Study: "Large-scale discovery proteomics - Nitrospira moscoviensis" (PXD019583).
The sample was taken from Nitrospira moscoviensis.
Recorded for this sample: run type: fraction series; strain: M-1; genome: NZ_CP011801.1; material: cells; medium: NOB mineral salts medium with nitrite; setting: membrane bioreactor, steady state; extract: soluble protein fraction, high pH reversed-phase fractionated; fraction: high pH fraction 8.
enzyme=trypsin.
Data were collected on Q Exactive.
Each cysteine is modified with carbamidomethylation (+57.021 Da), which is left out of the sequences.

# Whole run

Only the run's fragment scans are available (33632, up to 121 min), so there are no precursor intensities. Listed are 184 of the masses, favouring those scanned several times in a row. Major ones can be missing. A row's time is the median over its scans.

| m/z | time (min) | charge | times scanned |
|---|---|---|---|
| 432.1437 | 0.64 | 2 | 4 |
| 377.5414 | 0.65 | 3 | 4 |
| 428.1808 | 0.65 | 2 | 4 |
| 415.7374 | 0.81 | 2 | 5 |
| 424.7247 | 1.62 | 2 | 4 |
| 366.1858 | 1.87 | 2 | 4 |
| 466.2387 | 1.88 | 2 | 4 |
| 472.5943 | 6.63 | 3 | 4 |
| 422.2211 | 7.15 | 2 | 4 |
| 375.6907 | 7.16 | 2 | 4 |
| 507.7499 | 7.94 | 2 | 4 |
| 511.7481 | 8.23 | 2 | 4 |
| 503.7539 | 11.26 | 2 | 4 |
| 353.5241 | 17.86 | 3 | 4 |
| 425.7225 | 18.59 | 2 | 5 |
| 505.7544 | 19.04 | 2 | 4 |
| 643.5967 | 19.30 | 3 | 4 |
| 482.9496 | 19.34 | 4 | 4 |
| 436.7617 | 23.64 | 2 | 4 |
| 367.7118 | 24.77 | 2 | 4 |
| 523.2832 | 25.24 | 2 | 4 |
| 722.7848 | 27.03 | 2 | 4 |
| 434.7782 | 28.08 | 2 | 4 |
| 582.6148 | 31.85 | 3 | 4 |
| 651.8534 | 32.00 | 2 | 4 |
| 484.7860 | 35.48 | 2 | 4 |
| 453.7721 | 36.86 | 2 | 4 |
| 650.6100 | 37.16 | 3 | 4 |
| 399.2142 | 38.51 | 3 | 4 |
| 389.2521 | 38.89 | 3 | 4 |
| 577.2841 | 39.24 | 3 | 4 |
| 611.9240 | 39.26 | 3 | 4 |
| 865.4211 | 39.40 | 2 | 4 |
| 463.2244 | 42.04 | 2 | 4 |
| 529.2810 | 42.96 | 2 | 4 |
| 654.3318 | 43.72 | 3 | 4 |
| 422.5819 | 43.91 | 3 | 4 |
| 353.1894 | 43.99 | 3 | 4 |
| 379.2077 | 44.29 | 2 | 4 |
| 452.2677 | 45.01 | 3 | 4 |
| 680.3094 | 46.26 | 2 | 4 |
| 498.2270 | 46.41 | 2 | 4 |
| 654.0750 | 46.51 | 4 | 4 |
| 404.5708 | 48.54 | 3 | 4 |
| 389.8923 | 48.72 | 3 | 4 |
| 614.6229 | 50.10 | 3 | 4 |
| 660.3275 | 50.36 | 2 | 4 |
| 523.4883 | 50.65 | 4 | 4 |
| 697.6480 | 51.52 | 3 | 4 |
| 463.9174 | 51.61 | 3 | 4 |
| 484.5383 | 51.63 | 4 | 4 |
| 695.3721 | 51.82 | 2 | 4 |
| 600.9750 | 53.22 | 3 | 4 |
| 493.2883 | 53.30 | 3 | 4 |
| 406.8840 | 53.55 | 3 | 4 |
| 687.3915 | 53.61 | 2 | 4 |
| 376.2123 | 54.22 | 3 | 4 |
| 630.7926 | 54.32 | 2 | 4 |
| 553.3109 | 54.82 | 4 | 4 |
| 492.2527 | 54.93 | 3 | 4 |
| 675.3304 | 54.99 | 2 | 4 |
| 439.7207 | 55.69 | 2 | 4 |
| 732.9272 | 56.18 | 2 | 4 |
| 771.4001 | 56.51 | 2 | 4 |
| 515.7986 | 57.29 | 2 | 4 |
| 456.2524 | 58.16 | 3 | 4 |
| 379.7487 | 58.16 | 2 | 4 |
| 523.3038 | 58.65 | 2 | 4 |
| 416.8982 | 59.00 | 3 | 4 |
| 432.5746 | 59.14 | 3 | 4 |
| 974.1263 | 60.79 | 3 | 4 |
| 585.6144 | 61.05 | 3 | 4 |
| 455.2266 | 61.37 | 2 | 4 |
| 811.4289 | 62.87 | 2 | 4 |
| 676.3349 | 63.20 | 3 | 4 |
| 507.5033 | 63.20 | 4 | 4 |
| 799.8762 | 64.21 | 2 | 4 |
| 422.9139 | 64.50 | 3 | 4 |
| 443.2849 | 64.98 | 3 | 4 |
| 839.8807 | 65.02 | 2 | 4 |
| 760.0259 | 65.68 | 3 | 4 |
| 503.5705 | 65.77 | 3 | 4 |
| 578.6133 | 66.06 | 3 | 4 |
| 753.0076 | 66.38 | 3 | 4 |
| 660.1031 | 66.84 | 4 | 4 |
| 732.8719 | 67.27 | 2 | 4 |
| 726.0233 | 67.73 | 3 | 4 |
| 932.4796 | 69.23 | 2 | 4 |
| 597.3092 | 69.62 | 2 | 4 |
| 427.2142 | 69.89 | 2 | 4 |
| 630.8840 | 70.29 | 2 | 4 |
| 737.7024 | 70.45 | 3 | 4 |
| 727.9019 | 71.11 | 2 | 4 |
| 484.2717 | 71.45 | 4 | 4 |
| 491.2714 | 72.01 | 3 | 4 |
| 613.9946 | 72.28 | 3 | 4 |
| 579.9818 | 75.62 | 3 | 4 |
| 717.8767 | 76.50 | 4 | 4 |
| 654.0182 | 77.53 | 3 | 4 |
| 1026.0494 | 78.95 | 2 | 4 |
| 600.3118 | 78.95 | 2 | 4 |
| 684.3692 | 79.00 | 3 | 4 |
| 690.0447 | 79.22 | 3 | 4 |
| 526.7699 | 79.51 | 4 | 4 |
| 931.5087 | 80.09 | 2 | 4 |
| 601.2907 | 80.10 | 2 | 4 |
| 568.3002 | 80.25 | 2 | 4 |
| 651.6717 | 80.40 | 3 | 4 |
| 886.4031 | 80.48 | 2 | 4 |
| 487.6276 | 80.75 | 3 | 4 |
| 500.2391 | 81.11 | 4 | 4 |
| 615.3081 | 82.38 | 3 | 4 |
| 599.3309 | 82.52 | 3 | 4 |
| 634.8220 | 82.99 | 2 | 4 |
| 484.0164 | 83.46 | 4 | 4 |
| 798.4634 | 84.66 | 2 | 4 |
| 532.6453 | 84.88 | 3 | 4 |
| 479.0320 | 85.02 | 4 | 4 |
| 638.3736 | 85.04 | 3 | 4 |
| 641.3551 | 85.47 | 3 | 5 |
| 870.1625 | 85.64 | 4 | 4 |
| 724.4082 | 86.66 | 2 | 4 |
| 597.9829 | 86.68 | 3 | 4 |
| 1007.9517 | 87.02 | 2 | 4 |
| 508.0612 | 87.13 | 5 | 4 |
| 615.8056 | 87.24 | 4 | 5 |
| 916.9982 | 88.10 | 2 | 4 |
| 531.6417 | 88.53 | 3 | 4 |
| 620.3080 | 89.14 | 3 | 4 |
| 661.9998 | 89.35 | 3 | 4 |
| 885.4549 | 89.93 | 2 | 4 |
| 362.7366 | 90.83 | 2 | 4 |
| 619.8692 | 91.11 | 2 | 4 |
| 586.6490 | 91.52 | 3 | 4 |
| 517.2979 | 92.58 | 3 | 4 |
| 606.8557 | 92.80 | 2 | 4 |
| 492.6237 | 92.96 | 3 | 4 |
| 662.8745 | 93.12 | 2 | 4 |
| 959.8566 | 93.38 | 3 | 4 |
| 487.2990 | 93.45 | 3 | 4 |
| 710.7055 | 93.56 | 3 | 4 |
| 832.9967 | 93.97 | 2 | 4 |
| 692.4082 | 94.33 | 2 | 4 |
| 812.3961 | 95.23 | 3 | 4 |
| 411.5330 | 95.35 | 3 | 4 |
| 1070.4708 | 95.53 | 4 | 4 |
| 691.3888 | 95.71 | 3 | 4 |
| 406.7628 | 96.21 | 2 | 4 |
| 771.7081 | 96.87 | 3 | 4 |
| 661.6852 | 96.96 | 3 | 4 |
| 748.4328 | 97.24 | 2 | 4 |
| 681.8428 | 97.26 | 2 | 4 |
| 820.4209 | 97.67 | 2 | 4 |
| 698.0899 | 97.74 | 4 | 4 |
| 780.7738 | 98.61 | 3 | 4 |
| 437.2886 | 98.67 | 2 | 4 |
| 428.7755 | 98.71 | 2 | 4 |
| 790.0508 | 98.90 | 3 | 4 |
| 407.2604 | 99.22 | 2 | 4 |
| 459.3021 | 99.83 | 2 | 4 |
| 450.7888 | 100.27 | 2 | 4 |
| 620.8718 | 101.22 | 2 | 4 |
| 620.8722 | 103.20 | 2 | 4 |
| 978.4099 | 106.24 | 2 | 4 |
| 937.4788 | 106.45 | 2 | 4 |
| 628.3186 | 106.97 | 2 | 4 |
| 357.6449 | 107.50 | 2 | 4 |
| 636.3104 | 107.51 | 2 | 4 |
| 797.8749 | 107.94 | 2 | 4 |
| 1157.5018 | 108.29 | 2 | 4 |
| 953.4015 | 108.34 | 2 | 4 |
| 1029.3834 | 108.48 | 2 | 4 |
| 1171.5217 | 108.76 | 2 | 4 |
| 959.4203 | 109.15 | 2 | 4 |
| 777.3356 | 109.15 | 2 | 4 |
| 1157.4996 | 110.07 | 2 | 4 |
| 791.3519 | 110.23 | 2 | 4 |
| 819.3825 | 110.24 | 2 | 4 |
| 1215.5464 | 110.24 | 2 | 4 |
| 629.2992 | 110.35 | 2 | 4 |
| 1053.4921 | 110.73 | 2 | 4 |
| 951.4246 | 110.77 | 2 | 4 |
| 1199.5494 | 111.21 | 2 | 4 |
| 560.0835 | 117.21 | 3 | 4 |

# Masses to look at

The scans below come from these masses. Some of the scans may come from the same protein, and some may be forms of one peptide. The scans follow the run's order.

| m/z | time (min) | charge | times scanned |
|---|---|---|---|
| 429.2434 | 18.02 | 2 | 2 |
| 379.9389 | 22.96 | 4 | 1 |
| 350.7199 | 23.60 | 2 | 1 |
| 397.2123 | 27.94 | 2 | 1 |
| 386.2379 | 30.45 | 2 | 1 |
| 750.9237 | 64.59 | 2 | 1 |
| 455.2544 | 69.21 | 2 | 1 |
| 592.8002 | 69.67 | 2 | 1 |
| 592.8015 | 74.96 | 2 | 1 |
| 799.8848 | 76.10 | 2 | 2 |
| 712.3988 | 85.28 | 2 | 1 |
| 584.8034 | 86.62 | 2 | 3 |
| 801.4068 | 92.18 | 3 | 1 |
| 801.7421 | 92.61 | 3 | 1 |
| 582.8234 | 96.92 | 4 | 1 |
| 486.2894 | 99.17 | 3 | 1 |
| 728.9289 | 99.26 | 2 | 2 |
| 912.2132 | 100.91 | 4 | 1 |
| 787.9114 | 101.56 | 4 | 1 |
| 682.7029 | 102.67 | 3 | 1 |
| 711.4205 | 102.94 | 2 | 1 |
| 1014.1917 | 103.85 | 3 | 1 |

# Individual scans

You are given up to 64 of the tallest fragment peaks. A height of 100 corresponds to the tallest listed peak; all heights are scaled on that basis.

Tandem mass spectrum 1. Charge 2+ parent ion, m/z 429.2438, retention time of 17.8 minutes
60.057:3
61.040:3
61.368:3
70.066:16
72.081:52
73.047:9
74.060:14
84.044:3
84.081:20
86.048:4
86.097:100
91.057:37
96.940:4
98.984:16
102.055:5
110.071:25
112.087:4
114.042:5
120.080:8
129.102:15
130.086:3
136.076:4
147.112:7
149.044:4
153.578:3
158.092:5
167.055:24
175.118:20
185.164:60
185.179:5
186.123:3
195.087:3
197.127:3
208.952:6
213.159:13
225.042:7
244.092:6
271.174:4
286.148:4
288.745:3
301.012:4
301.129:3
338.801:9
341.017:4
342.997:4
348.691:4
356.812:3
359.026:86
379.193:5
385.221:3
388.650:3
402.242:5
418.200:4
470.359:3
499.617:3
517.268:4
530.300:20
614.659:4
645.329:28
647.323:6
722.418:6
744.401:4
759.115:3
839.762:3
Fragment ions: 86.097 (imm(L/I)) | 185.164 (a2) | 72.081 (imm(V)) | 645.329 (y7) | 530.300 (y6) | 175.118 (y1) | 213.159 (b2) | 244.092 (int. DGA) | 402.242 (y4) | 158.092 (y1-NH3) | 112.087 (imm(R-NH3)) | 744.401 (y8) | 286.148 (y3-NH3) | 385.221 (y4-NH3)
Best candidate: LVDGAVGAR (99%)
From: Dihydrolipoamide acetyltransferase component of pyruvate dehydrogenase complex (aceF, A0A0K2GHK3)

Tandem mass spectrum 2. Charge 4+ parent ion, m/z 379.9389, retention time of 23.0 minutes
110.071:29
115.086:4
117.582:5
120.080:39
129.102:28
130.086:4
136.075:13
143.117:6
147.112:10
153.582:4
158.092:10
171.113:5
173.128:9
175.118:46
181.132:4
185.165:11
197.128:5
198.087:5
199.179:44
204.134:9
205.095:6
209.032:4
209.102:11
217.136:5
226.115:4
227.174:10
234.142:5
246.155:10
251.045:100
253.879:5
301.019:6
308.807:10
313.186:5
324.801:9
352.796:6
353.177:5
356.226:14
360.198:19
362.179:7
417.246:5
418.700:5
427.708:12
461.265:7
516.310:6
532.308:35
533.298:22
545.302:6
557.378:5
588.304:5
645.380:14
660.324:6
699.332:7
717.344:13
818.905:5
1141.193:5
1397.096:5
Fragment ions: 175.118 (y1) | 120.080 (imm(F)) | 110.071 (imm(H)) | 360.198 (y3) | 717.344 (y6) | 427.708 (y7++) | 158.092 (y1-NH3) | 418.700 (y7-H2O++) | 313.186 (b3) | 588.304 (y5)
Best candidate: KSPMFAHEVEGQR with an M+1 precursor (99%)
From: UTP--glucose-1-phosphate uridylyltransferase (galU, A0A0K2GG59)

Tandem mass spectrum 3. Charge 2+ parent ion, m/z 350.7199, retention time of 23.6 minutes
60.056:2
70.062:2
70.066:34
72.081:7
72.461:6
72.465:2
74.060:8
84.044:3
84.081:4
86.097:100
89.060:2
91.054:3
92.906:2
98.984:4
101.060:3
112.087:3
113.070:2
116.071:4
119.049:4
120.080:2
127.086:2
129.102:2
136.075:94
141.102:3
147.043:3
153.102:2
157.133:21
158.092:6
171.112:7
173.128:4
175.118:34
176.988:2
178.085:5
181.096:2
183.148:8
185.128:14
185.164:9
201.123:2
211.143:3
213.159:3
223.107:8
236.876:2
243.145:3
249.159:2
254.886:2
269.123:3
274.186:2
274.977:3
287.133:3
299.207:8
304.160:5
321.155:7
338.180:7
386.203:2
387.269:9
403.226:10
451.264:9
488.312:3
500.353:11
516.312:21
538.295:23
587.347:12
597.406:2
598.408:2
Fragment ions: 86.097 (imm(L/I)) | 157.133 (a2) | 516.312 (y5) | 185.128 (b2) | 587.347 (y6) | 403.226 (y4) | 84.081 (imm(K-NH3)) | 84.044 (imm(Q-NH3)) | 129.102 (y1-H2O) | 386.203 (y4-NH3) | 201.123 (y2-NH3)
Best candidate: IALGQAK (35%)
From: Tetratricopeptide repeat protein (NITMOv2_4569, A0A0K2GK13), if the peptide is right

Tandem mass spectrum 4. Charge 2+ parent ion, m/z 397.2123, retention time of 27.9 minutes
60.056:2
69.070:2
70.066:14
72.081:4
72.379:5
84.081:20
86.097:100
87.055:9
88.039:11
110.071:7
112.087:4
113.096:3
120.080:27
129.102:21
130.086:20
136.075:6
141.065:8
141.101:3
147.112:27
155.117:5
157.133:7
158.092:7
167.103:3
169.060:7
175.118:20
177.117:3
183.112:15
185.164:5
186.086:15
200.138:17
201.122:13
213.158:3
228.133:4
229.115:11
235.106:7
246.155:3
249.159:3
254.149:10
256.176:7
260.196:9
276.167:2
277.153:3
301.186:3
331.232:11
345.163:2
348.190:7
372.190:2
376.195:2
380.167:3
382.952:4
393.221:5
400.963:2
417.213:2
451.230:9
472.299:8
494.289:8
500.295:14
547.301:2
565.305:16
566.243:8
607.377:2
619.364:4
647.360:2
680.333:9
Fragment ions: 86.097 (imm(L/I)) | 120.080 (imm(F)) | 175.118 (y1) | 565.305 (y5) | 201.122 (a2) | 88.039 (imm(D)) | 229.115 (b2) | 680.333 (y6) | 158.092 (y1-NH3) | 393.221 (y3) | 112.087 (imm(R-NH3)) | 246.155 (y2) | 376.195 (y3-NH3) | 547.301 (y5-H2O)
Best candidate: LDATFAR (99%)
From: Tryptophan synthase alpha chain (trpA, A0A0K2GCL9)

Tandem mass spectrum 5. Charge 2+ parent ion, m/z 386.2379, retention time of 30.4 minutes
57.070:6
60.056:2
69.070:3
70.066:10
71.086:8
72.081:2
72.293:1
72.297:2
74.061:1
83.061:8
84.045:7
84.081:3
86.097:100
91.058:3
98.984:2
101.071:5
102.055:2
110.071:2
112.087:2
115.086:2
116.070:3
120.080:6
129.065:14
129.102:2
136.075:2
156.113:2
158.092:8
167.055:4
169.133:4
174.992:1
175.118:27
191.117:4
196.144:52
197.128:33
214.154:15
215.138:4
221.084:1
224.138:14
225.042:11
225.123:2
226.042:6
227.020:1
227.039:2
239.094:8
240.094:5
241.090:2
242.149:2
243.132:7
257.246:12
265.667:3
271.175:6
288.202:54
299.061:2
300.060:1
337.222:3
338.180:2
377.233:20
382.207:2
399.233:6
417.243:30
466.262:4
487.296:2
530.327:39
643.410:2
Fragment ions: no assignments
Best candidate: unidentified

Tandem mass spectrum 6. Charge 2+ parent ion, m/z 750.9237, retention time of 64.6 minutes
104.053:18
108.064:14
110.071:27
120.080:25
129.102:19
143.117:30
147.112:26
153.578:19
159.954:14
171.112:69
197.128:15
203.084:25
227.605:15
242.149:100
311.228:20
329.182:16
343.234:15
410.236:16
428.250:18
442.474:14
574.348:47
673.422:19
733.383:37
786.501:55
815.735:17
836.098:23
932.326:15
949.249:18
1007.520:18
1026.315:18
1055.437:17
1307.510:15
Fragment ions: 242.149 (b3) | 171.112 (b2) | 786.501 (y8) | 574.348 (y6) | 143.117 (a2) | 147.112 (y1) | 203.084 (int. AM) | 673.422 (y7) | 129.102 (y1-H2O) | 104.053 (imm(M)) | 329.182 (int. GSAI)
Best candidate: VAAMADGVIVGSAIVK (90%)
From: Tryptophan synthase alpha chain (trpA, A0A0K2GCL9)

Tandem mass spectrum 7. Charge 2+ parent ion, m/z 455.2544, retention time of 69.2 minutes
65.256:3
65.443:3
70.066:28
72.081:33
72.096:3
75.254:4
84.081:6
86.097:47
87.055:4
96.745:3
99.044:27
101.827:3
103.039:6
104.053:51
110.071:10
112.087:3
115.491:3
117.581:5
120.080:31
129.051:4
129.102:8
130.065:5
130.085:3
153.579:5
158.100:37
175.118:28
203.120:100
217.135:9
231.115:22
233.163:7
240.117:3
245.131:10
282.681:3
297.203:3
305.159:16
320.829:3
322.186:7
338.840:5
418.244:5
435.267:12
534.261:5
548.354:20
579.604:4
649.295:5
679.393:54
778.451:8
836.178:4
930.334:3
Fragment ions: 203.120 (a2) | 679.393 (y5) | 104.053 (imm(M)) | 86.097 (imm(L/I)) | 72.081 (imm(V)) | 120.080 (imm(F)) | 175.118 (y1) | 231.115 (b2) | 548.354 (y4) | 305.159 (y2-NH3) | 435.267 (y3) | 245.131 (int. ML) | 217.135 (int. ML-CO) | 322.186 (y2) | 418.244 (y3-NH3) | 112.087 (imm(R-NH3))
Best candidate: MVMLIFR (99%)
From: Nitrogen regulatory protein P-II (NITMOv2_3722, A0A0K2GGY9)

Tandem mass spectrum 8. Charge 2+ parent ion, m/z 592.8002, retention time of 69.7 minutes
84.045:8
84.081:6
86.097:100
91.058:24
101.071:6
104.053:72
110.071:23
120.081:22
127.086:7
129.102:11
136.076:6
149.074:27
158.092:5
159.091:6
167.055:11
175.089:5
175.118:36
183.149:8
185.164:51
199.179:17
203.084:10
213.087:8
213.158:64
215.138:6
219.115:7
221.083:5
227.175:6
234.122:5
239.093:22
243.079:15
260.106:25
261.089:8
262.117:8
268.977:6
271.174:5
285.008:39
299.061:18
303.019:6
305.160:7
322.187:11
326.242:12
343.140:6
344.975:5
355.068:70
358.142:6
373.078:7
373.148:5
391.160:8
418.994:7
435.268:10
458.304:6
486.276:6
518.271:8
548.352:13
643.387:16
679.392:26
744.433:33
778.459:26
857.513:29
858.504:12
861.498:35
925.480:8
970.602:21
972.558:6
Compared with scan 7, this peptide measures about 275.09 Da heavier. The peaks in common include scan 7's y1, y2, y3, y4 and y5.
Fragment ions: 86.097 (imm(L/I)) | 104.053 (imm(M)) | 175.118 (y1) | 861.498 (y7-CH4SO) | 778.459 (y6) | 679.392 (y5) | 260.106 (b2) | 120.081 (imm(F)) | 243.079 (b2-NH3) | 548.352 (y4) | 322.187 (y2) | 435.268 (y3) | 84.045 (imm(Q-NH3)) | 305.160 (y2-NH3) | 343.140 (b3-CH4SO) | 101.071 (imm(Q)) | 158.092 (y1-NH3)
Best candidate: MQM[+15.9949]VMLIFR (99%)
From: Nitrogen regulatory protein P-II (NITMOv2_3722, A0A0K2GGY9)
Further peaks fit a co-eluting peptide: LVILTGQGLLR [z=2] - 213.158 (b2) | 326.242 (b3) | 458.304 (y4) | 643.387 (y6) | 744.433 (y7) | 857.513 (y8) | 970.602 (y9)

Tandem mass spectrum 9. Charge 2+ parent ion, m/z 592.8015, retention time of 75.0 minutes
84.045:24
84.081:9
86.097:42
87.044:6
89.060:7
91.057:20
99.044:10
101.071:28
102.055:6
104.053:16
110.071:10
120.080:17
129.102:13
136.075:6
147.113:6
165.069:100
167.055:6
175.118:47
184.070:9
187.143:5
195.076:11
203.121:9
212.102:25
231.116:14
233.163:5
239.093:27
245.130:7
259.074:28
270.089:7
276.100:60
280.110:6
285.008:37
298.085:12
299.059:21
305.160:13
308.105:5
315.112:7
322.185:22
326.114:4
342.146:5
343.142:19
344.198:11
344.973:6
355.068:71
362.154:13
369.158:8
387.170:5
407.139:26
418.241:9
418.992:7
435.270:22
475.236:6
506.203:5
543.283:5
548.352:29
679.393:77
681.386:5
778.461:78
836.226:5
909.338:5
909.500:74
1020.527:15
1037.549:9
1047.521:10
The same precursor as scan 8, but 5 min later. A modification may sit on another residue here, which would move the fragments between the two sites. Shared peaks include scan 8's y1, y2, y3, y4, y5 and y6.
Fragment ions: 778.461 (y6) | 679.393 (y5) | 909.500 (y7) | 276.100 (b2) | 175.118 (y1) | 86.097 (imm(L/I)) | 548.352 (y4) | 101.071 (imm(Q)) | 259.074 (b2-NH3) | 407.139 (b3) | 212.102 (b2-CH4SO) | 84.045 (imm(Q-NH3)) | 322.185 (y2) | 435.270 (y3) | 343.142 (b3-CH4SO) | 120.080 (imm(F)) | 104.053 (imm(M)) | 1020.527 (y8-NH3) | 231.116 (int. MV) | 362.154 (int. MVM) | 305.160 (y2-NH3) | 344.198 (int. VML) | 1037.549 (y8) | 418.241 (y3-NH3) | 203.121 (int. MV-CO) | 245.130 (int. ML) | 475.236 (int. MVML) | 506.203 (b4)
Best candidate: M[+15.9949]QMVMLIFR (99%)
From: Nitrogen regulatory protein P-II (NITMOv2_3722, A0A0K2GGY9)

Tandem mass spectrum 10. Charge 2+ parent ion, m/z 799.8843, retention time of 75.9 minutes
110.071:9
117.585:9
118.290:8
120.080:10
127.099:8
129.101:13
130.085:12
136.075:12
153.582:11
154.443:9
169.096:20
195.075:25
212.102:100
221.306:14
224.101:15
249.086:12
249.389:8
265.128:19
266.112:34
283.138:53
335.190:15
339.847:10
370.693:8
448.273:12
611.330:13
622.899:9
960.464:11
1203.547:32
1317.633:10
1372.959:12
Fragment ions: 212.102 (b2) | 283.138 (b3) | 266.112 (b3-NH3) | 1203.547 (y11) | 195.075 (b2-NH3) | 169.096 (int. PA) | 265.128 (b3-H2O) | 335.190 (y3) | 129.101 (y1-H2O) | 130.085 (y1-NH3) | 448.273 (y4) | 136.075 (imm(Y)) | 960.464 (y8) | 120.080 (imm(F))
Best candidate: NPALGADFSDYLSTK (99%)
From: UTP--glucose-1-phosphate uridylyltransferase (galU, A0A0K2GG59)

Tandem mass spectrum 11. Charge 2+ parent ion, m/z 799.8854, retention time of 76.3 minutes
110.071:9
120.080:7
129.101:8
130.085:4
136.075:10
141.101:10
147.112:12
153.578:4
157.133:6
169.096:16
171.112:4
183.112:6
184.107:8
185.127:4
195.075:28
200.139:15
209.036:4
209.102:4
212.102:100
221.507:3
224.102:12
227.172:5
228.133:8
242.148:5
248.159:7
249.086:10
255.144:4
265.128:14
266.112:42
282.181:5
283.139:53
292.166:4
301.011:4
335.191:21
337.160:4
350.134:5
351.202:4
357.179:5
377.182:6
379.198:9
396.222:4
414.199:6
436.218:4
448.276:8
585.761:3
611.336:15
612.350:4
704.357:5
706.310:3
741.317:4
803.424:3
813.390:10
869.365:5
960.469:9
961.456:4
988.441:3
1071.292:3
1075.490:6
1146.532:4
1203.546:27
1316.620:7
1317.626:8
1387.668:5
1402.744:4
The same precursor as scan 10 and at about the same time. The peaks in common include that scan's b2, b3, y3, y4, y8 and y11.
Fragment ions: 212.102 (b2) | 283.139 (b3) | 266.112 (b3-NH3) | 195.075 (b2-NH3) | 1203.546 (y11) | 335.191 (y3) | 169.096 (int. PA) | 611.336 (y5) | 265.128 (b3-H2O) | 147.112 (y1) | 813.390 (y7) | 141.101 (int. PA-CO) | 136.075 (imm(Y)) | 379.198 (b4-NH3) | 960.469 (y8) | 184.107 (a2) | 129.101 (y1-H2O) | 448.276 (y4) | 1317.626 (y12 13C) | 1316.620 (y12) | 120.080 (imm(F)) | 248.159 (y2) | 1075.490 (y9) | 157.133 (int. AL-CO) | 242.148 (int. ALG) | 282.181 (int. PAL) | 1387.668 (y13) | 350.134 (int. DFS) | 436.218 (b5-NH3) | 130.085 (y1-NH3) | 396.222 (b4) | 185.127 (int. AL) | 1146.532 (y10) | 171.112 (int. LG) | 255.144 (a3) | 988.441 (b10)
Best candidate: NPALGADFSDYLSTK (99%)
From: UTP--glucose-1-phosphate uridylyltransferase (galU, A0A0K2GG59)

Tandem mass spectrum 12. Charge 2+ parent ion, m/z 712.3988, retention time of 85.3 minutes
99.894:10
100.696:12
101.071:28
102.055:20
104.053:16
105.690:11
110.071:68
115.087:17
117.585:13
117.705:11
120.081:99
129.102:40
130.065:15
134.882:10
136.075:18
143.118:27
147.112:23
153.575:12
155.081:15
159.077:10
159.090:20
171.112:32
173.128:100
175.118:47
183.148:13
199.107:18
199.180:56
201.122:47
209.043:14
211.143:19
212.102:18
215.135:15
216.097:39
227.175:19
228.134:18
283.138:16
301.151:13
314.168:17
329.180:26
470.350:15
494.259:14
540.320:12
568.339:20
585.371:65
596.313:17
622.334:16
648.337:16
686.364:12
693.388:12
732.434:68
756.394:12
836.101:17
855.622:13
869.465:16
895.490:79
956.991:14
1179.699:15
Fragment ions: 173.128 (a2) | 120.081 (imm(F)) | 895.490 (y7) | 732.434 (y6) | 585.371 (y5) | 175.118 (y1) | 201.122 (b2) | 329.180 (int. LTN) | 568.339 (y5-NH3) | 136.075 (imm(Y))
Best candidate: SLTNLYFPLTVR (90%)
From: Porin (NITMOv2_4763, A0A0K2GKH6)

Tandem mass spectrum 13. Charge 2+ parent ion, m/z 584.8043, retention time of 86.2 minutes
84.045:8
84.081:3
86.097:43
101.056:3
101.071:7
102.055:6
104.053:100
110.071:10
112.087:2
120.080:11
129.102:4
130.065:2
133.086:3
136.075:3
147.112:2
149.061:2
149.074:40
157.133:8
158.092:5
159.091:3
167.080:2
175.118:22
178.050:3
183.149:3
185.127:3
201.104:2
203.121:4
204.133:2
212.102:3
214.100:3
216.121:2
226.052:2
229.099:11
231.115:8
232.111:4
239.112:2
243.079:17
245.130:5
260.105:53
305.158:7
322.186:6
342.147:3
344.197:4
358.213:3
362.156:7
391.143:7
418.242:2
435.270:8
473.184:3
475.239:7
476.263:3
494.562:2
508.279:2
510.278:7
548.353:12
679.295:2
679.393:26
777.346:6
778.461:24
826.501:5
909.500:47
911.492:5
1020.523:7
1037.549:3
Compared with scan 8, this peptide measures about 15.99 Da lighter. The peaks in common include that scan's b2, y1, y2, y3, y4, y5 and y6.
Fragment ions: 104.053 (imm(M)) | 260.105 (b2) | 909.500 (y7) | 86.097 (imm(L/I)) | 679.393 (y5) | 778.461 (y6) | 175.118 (y1) | 243.079 (b2-NH3) | 548.353 (y4) | 120.080 (imm(F)) | 435.270 (y3) | 231.115 (int. MV) | 84.045 (imm(Q-NH3)) | 362.156 (int. MVM) | 305.158 (y2-NH3) | 101.071 (imm(Q)) | 1020.523 (y8-NH3) | 391.143 (b3) | 475.239 (int. MVML) | 322.186 (y2) | 158.092 (y1-NH3) | 245.130 (int. ML) | 203.121 (int. MV-CO) | 232.111 (a2) | 344.197 (int. VML) | 358.213 (int. MLI) | 473.184 (b4-NH3) | 1037.549 (y8) | 112.087 (imm(R-NH3)) | 418.242 (y3-NH3)
Best candidate: MQMVMLIFR (99%)
From: Nitrogen regulatory protein P-II (NITMOv2_3722, A0A0K2GGY9)

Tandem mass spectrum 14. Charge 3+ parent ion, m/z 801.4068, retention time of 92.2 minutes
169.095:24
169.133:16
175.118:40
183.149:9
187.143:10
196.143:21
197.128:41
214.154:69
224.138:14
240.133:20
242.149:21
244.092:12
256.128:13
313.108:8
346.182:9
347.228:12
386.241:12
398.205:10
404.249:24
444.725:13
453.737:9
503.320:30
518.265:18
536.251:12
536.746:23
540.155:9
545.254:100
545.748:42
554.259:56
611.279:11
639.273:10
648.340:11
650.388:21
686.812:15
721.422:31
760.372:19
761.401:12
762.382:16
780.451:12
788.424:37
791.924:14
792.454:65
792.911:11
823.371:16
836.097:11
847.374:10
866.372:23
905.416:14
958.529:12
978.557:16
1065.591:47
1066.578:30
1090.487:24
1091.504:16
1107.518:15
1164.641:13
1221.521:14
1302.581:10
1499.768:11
Fragment ions: 545.254 (b10-H2O++) | 214.154 (a2) | 792.454 (y8) | 554.259 (b10++) | 1065.591 (y11) | 545.748 (b10-NH3++) | 721.422 (y7) | 503.320 (y5) | 404.249 (y4) | 1090.487 (b10-NH3) | 242.149 (b2) | 650.388 (y6) | 760.372 (b7-NH3) | 978.557 (y10) | 1107.518 (b10) | 224.138 (b2-H2O) | 1221.521 (b11-NH3) | 1164.641 (y12) | 444.725 (b8-NH3++) | 386.241 (y4-H2O) | 347.228 (y3)
Best candidate: QIAAHQQQSDMVSSVAAFVGSLK (99%)
From: Tryptophan synthase alpha chain (trpA, A0A0K2GCL9)

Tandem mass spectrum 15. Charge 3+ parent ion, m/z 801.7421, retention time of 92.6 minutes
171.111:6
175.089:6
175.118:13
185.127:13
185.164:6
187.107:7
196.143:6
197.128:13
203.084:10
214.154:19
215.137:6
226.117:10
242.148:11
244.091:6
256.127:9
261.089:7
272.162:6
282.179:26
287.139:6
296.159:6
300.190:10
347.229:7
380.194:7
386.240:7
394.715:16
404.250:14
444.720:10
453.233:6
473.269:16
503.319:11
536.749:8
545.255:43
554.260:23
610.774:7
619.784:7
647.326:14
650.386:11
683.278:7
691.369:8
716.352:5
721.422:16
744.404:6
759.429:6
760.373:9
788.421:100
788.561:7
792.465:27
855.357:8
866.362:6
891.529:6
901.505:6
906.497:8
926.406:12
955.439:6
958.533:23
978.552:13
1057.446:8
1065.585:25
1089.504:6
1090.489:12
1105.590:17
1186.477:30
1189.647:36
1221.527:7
Fragment ions: 545.255 (b10-H2O++) | 792.465 (y8) | 1065.585 (y11) | 554.260 (b10++) | 214.154 (a2) | 721.422 (y7) | 404.250 (y4) | 978.552 (y10) | 1090.489 (b10-NH3) | 503.319 (y5) | 242.148 (b2) | 650.386 (y6) | 444.720 (b8-NH3++) | 760.373 (b7-NH3) | 347.229 (y3) | 1221.527 (b11-NH3) | 380.194 (b7-H2O++) | 610.774 (b11-H2O++) | 619.784 (b11++) | 386.240 (y4-H2O) | 1089.504 (b10-H2O) | 891.529 (y9) | 453.233 (b8++) | 296.159 (b3-NH3)
Best candidate: QIAAHQQQSDMVSSVAAFVGSLK with an M+1 precursor (99%)
From: Tryptophan synthase alpha chain (trpA, A0A0K2GCL9)

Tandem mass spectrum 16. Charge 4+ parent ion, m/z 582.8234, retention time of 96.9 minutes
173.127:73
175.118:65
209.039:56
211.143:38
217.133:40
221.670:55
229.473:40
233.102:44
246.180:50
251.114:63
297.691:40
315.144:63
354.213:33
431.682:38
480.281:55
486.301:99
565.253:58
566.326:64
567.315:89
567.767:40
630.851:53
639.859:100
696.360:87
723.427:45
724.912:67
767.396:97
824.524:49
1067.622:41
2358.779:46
Fragment ions: 639.859 (b12++) | 767.396 (y7) | 567.315 (y5) | 696.360 (y6) | 724.912 (b14++) | 566.326 (b11-H2O++) | 480.281 (y4) | 630.851 (b12-H2O++) | 246.180 (y2) | 824.524 (b8)
Best candidate: KGDLLALLHSTELGLAESAYVK (90%)
From: Putative Cation efflux system protein CzcB (NITMOv2_3909, A0A0K2GH59)

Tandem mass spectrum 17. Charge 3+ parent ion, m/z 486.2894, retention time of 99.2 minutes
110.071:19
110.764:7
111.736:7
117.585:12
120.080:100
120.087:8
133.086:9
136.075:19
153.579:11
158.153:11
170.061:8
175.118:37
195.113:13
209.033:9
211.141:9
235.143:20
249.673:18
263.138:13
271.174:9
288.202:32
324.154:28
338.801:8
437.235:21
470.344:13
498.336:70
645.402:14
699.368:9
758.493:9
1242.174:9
Fragment ions: 120.080 (imm(F)) | 498.336 (y4) | 175.118 (y1) | 288.202 (y2) | 324.154 (int. PPE) | 437.235 (int. LPPE) | 235.143 (a2) | 136.075 (imm(Y)) | 249.673 (y4++) | 645.402 (y5) | 195.113 (int. PP) | 263.138 (b2) | 758.493 (y6) | 211.141 (int. LP) | 699.368 (b6) | 271.174 (y2-NH3)
Best candidate: YVLPPEIFPILR (99%)
From: UTP--glucose-1-phosphate uridylyltransferase (galU, A0A0K2GG59)

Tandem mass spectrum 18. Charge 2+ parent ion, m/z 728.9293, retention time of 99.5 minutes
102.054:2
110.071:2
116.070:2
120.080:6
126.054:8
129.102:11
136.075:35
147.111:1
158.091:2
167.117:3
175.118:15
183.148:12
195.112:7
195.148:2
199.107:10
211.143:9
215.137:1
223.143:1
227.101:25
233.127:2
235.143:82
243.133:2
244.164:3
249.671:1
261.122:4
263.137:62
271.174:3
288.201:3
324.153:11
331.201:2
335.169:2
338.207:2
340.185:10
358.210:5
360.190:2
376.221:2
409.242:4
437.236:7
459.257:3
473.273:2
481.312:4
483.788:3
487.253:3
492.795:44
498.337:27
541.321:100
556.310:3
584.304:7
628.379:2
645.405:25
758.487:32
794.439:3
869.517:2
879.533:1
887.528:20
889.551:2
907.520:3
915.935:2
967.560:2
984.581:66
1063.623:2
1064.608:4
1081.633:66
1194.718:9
Same neutral mass as scan 17, at another charge and at about the same time. Shared peaks include scan 17's b2, y1, y2, y4, y5 and y6.
Fragment ions: 541.321 (y9++) | 235.143 (a2) | 984.581 (y8) | 1081.633 (y9) | 263.137 (b2) | 492.795 (y8++) | 136.075 (imm(Y)) | 758.487 (y6) | 498.337 (y4) | 645.405 (y5) | 227.101 (int. PE) | 887.528 (y7) | 175.118 (y1) | 183.148 (int. LP-CO) | 324.153 (int. PPE) | 340.185 (int. PEI) | 199.107 (int. PE-CO) | 1194.718 (y10) | 211.143 (int. LP) | 195.112 (int. PP) | 437.236 (int. LPPE) | 584.304 (int. PPEIF) | 120.080 (imm(F)) | 358.210 (b3-H2O) | 481.312 (y4-NH3) | 1064.608 (y9-NH3) | 487.253 (int. PEIF) | 794.439 (b7-H2O) | 167.117 (int. PP-CO) | 271.174 (y2-NH3) | 483.788 (y8-H2O++) | 288.201 (y2) | 628.379 (y5-NH3) | 376.221 (b3) | 473.273 (b4) | 869.517 (y7-H2O) | 102.054 (imm(E)) | 1063.623 (y9-H2O) | 243.133 (int. EI) | 158.091 (y1-NH3) | 967.560 (y8-NH3) | 215.137 (int. EI-CO)
Best candidate: YVLPPEIFPILR (99%)
From: UTP--glucose-1-phosphate uridylyltransferase (galU, A0A0K2GG59)

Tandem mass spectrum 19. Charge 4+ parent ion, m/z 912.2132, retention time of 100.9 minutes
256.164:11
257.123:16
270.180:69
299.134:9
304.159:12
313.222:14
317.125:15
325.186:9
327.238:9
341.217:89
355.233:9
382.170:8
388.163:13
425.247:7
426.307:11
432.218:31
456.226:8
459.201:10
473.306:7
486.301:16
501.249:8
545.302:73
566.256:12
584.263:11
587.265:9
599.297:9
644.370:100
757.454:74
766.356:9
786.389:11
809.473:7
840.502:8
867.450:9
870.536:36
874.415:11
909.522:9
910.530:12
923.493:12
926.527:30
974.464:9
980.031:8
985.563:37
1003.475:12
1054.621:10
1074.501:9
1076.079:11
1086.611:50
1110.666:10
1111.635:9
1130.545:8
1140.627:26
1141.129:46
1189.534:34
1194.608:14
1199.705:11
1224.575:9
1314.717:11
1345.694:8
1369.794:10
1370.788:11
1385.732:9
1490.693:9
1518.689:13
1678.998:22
Fragment ions: 644.370 (y5) | 341.217 (int. VLQ) | 757.454 (y6) | 545.302 (y4) | 1086.611 (y9) | 985.563 (y8) | 870.536 (y7) | 432.218 (y3) | 257.123 (int. AAN) | 317.125 (int. ANM) | 1194.608 (y20++) | 388.163 (int. AANM) | 304.159 (y2) | 256.164 (b3) | 1314.717 (y11) | 1199.705 (y10) | 501.249 (b5)
Best candidate: IAANMAQAWSTIPHVHQFQEADITDLLVLQER (90%)
From: Dihydrolipoamide acetyltransferase component of pyruvate dehydrogenase complex (aceF, A0A0K2GHK3)

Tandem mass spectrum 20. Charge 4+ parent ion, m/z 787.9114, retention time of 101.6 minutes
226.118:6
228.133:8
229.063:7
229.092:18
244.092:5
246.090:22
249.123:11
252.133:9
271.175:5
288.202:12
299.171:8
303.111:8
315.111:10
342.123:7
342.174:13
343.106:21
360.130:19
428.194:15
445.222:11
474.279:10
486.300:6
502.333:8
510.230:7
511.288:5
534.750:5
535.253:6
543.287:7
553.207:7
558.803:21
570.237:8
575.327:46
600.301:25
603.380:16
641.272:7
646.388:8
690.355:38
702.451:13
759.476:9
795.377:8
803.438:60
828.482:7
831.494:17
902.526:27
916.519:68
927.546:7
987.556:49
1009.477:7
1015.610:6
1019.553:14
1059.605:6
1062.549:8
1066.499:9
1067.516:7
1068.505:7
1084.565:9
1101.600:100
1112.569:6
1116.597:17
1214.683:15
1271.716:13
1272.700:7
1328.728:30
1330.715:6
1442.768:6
Fragment ions: 902.526 (y8) | 831.494 (y7) | 603.380 (y5) | 702.451 (y6) | 288.202 (y2) | 502.333 (y4) | 1067.516 (b19++) | 1015.610 (y9) | 271.175 (y2-NH3)
Best candidate: GPHRVSREFPATIQANENELAEVTTLIR (90%)
From: Putative Cation efflux system protein CzcB (NITMOv2_3909, A0A0K2GH59)
Further peaks fit a co-eluting peptide: MNGGINALLDTWIR [z=2] - 246.090 (b2) | 303.111 (b3) | 360.130 (b4) | 474.279 (y3) | 575.327 (y4) | 690.355 (y5) | 803.438 (y6) | 916.519 (y7) | 987.556 (y8) | 1101.600 (y9) | 1214.683 (y10) | 1328.728 (y12) | 1442.768 (y13)

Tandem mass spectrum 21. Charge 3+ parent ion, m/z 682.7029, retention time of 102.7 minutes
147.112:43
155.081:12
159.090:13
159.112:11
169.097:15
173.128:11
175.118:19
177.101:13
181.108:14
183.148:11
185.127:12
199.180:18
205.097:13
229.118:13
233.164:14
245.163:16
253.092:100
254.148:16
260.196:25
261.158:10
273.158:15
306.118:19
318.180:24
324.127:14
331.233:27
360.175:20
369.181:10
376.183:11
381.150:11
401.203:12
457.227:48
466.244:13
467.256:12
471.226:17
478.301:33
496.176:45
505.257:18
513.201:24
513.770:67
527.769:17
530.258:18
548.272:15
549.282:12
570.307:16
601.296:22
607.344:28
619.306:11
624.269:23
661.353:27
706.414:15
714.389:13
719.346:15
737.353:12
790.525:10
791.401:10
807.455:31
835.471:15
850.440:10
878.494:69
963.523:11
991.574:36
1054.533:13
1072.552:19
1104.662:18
Fragment ions: 253.092 (b2) | 878.494 (y8) | 496.176 (b5) | 147.112 (y1) | 991.574 (y9) | 478.301 (y4) | 807.455 (y7) | 607.344 (y5) | 331.233 (y3) | 661.353 (b13-H2O++) | 260.196 (y2) | 318.180 (int. LGF) | 624.269 (b6) | 360.175 (b7-H2O++) | 306.118 (b3-H2O) | 1104.662 (y10) | 471.226 (b9++) | 527.769 (b10++) | 719.346 (b7-H2O) | 706.414 (y6) | 324.127 (b3) | 233.164 (int. FL-CO) | 205.097 (int. GF) | 229.118 (int. VE) | 177.101 (int. GF-CO) | 1054.533 (b10) | 401.203 (int. ATVE) | 737.353 (b7) | 185.127 (int. IA) | 376.183 (int. VEF) | 381.150 (b4) | 369.181 (b7++) | 261.158 (int. FL)
Best candidate: HDAGDKLGFLIATVEFALK with an M+1 precursor (99%)
From: UTP--glucose-1-phosphate uridylyltransferase (galU, A0A0K2GG59)

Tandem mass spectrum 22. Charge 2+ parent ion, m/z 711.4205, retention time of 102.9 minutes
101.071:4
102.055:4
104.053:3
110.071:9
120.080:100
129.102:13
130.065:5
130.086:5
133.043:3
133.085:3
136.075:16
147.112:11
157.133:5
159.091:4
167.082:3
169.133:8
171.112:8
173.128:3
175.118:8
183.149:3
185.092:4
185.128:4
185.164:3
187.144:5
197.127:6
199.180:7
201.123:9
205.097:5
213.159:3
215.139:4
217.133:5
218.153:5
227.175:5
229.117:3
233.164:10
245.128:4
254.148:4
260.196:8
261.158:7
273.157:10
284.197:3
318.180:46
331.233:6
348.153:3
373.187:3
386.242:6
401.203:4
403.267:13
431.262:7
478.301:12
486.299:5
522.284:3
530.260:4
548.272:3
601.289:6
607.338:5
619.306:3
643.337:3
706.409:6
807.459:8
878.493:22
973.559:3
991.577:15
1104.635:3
Fragment ions: 120.080 (imm(F)) | 318.180 (b3) | 878.493 (y8) | 991.577 (y9) | 403.267 (a4) | 129.102 (y1-H2O) | 478.301 (y4) | 147.112 (y1) | 233.164 (int. FL-CO) | 201.123 (int. TV) | 807.459 (y7) | 171.112 (b2) | 260.196 (y2) | 199.180 (int. LI-CO) | 431.262 (b4) | 261.158 (int. FL) | 331.233 (y3) | 706.409 (y6) | 227.175 (int. LI) | 205.097 (int. GF) | 157.133 (int. IA-CO) | 130.086 (y1-NH3) | 607.338 (y5) | 102.055 (imm(E)) | 185.128 (int. IA) | 401.203 (int. ATVE) | 173.128 (int. TV-CO) | 229.117 (int. VE) | 348.153 (int. EFA) | 973.559 (y9-H2O)
Best candidate: LGFLIATVEFALK (99%)
From: UTP--glucose-1-phosphate uridylyltransferase (galU, A0A0K2GG59)

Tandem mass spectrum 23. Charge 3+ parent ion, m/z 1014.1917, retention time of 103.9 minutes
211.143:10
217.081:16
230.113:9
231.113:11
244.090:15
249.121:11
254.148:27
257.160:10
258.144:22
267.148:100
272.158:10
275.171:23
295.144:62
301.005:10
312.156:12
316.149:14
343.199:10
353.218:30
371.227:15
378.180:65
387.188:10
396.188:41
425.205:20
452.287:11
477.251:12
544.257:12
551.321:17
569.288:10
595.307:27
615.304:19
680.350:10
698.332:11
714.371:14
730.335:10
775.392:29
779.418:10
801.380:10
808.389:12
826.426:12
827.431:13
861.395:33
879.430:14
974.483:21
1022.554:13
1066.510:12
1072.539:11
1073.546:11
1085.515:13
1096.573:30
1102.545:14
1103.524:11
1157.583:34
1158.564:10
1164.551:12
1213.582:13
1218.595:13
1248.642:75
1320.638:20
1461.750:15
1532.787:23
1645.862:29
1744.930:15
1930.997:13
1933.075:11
Fragment ions: 267.148 (a2) | 1248.642 (y10) | 378.180 (b3-H2O) | 295.144 (b2) | 396.188 (b3) | 1645.862 (y14) | 254.148 (int. TVA-H2O) | 1532.787 (y13) | 275.171 (y2) | 258.144 (y2-NH3) | 551.321 (y4) | 217.081 (int. SE) | 1744.930 (y15) | 1461.750 (y12) | 371.227 (y3-NH3) | 316.149 (int. DLS) | 1022.554 (y8) | 1930.997 (y16) | 477.251 (b4-H2O) | 698.332 (int. PEKDVE) | 1073.546 (b19++) | 231.113 (int. FT-H2O) | 249.121 (int. FT) | 779.418 (y6) | 272.158 (int. TVA) | 257.160 (y2-H2O) | 569.288 (int. PEKDV) | 680.350 (y5)
Best candidate: FFTVADLSEVWVIANVPEKDVEYIQK with an M+1 precursor (99%)
From: Putative Cation efflux system protein CzcB (NITMOv2_3909, A0A0K2GH59)

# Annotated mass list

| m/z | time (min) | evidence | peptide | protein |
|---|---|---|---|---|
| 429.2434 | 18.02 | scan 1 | LVDGAVGAR | aceF |
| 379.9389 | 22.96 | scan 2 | KSPMFAHEVEGQR with an M+1 precursor | galU |
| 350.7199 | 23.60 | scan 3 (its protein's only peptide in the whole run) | IALGQAK (only a guess) | Tetratricopeptide repeat protein (A0A0K2GK13), if the peptide is right (rests on one peptide) |
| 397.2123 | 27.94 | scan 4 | LDATFAR | trpA |
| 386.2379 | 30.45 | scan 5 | unassigned | - |
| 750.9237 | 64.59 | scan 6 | VAAMADGVIVGSAIVK | trpA |
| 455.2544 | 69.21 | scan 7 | MVMLIFR | Nitrogen regulatory protein P-II (A0A0K2GGY9) |
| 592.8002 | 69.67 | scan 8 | MQM[+15.9949]VMLIFR | Nitrogen regulatory protein P-II (A0A0K2GGY9) |
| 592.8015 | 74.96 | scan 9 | M[+15.9949]QMVMLIFR | Nitrogen regulatory protein P-II (A0A0K2GGY9) |
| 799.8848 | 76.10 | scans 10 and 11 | NPALGADFSDYLSTK | galU |
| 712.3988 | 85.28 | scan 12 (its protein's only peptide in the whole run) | SLTNLYFPLTVR | Porin (A0A0K2GKH6) (rests on one peptide) |
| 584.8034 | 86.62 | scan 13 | MQMVMLIFR | Nitrogen regulatory protein P-II (A0A0K2GGY9) |
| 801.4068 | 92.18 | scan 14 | QIAAHQQQSDMVSSVAAFVGSLK | trpA |
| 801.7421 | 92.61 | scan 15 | QIAAHQQQSDMVSSVAAFVGSLK with an M+1 precursor | trpA |
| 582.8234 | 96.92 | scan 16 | KGDLLALLHSTELGLAESAYVK | Putative Cation efflux system protein CzcB (A0A0K2GH59) |
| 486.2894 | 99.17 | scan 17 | YVLPPEIFPILR | galU |
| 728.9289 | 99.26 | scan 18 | YVLPPEIFPILR | galU |
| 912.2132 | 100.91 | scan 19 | IAANMAQAWSTIPHVHQFQEADITDLLVLQER | aceF |
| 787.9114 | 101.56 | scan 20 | GPHRVSREFPATIQANENELAEVTTLIR | Putative Cation efflux system protein CzcB (A0A0K2GH59) |
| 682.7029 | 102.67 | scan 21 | HDAGDKLGFLIATVEFALK with an M+1 precursor | galU |
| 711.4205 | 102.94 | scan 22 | LGFLIATVEFALK | galU |
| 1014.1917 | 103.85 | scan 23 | FFTVADLSEVWVIANVPEKDVEYIQK with an M+1 precursor | Putative Cation efflux system protein CzcB (A0A0K2GH59) |

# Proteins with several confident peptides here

- Scans 1 and 19: 2 peptides of Dihydrolipoamide acetyltransferase component of pyruvate dehydrogenase complex (aceF, A0A0K2GHK3). These scans cover residues 225-256 and 416-424 of its 443 residues.
- Scans 2, 10, 11, 17, 18, 21 and 22: 5 peptides of UTP--glucose-1-phosphate uridylyltransferase (galU, A0A0K2GG59). These scans cover residues 208-219 and 241-287 of its 297 residues.
- Scans 4, 6, 14 and 15: 3 peptides of Tryptophan synthase alpha chain (trpA, A0A0K2GCL9). These scans cover residues 32-38 and 250-288 of its 302 residues.
- Scans 7, 8, 9 and 13: 2 peptides of Nitrogen regulatory protein P-II (NITMOv2_3722, A0A0K2GGY9). These scans cover residues 1-9 of its 101 residues.
- Scans 16, 20 and 23: 3 peptides of Putative Cation efflux system protein CzcB (NITMOv2_3909, A0A0K2GH59). These scans cover residues 72-99, 115-136 and 236-261 of its 400 residues.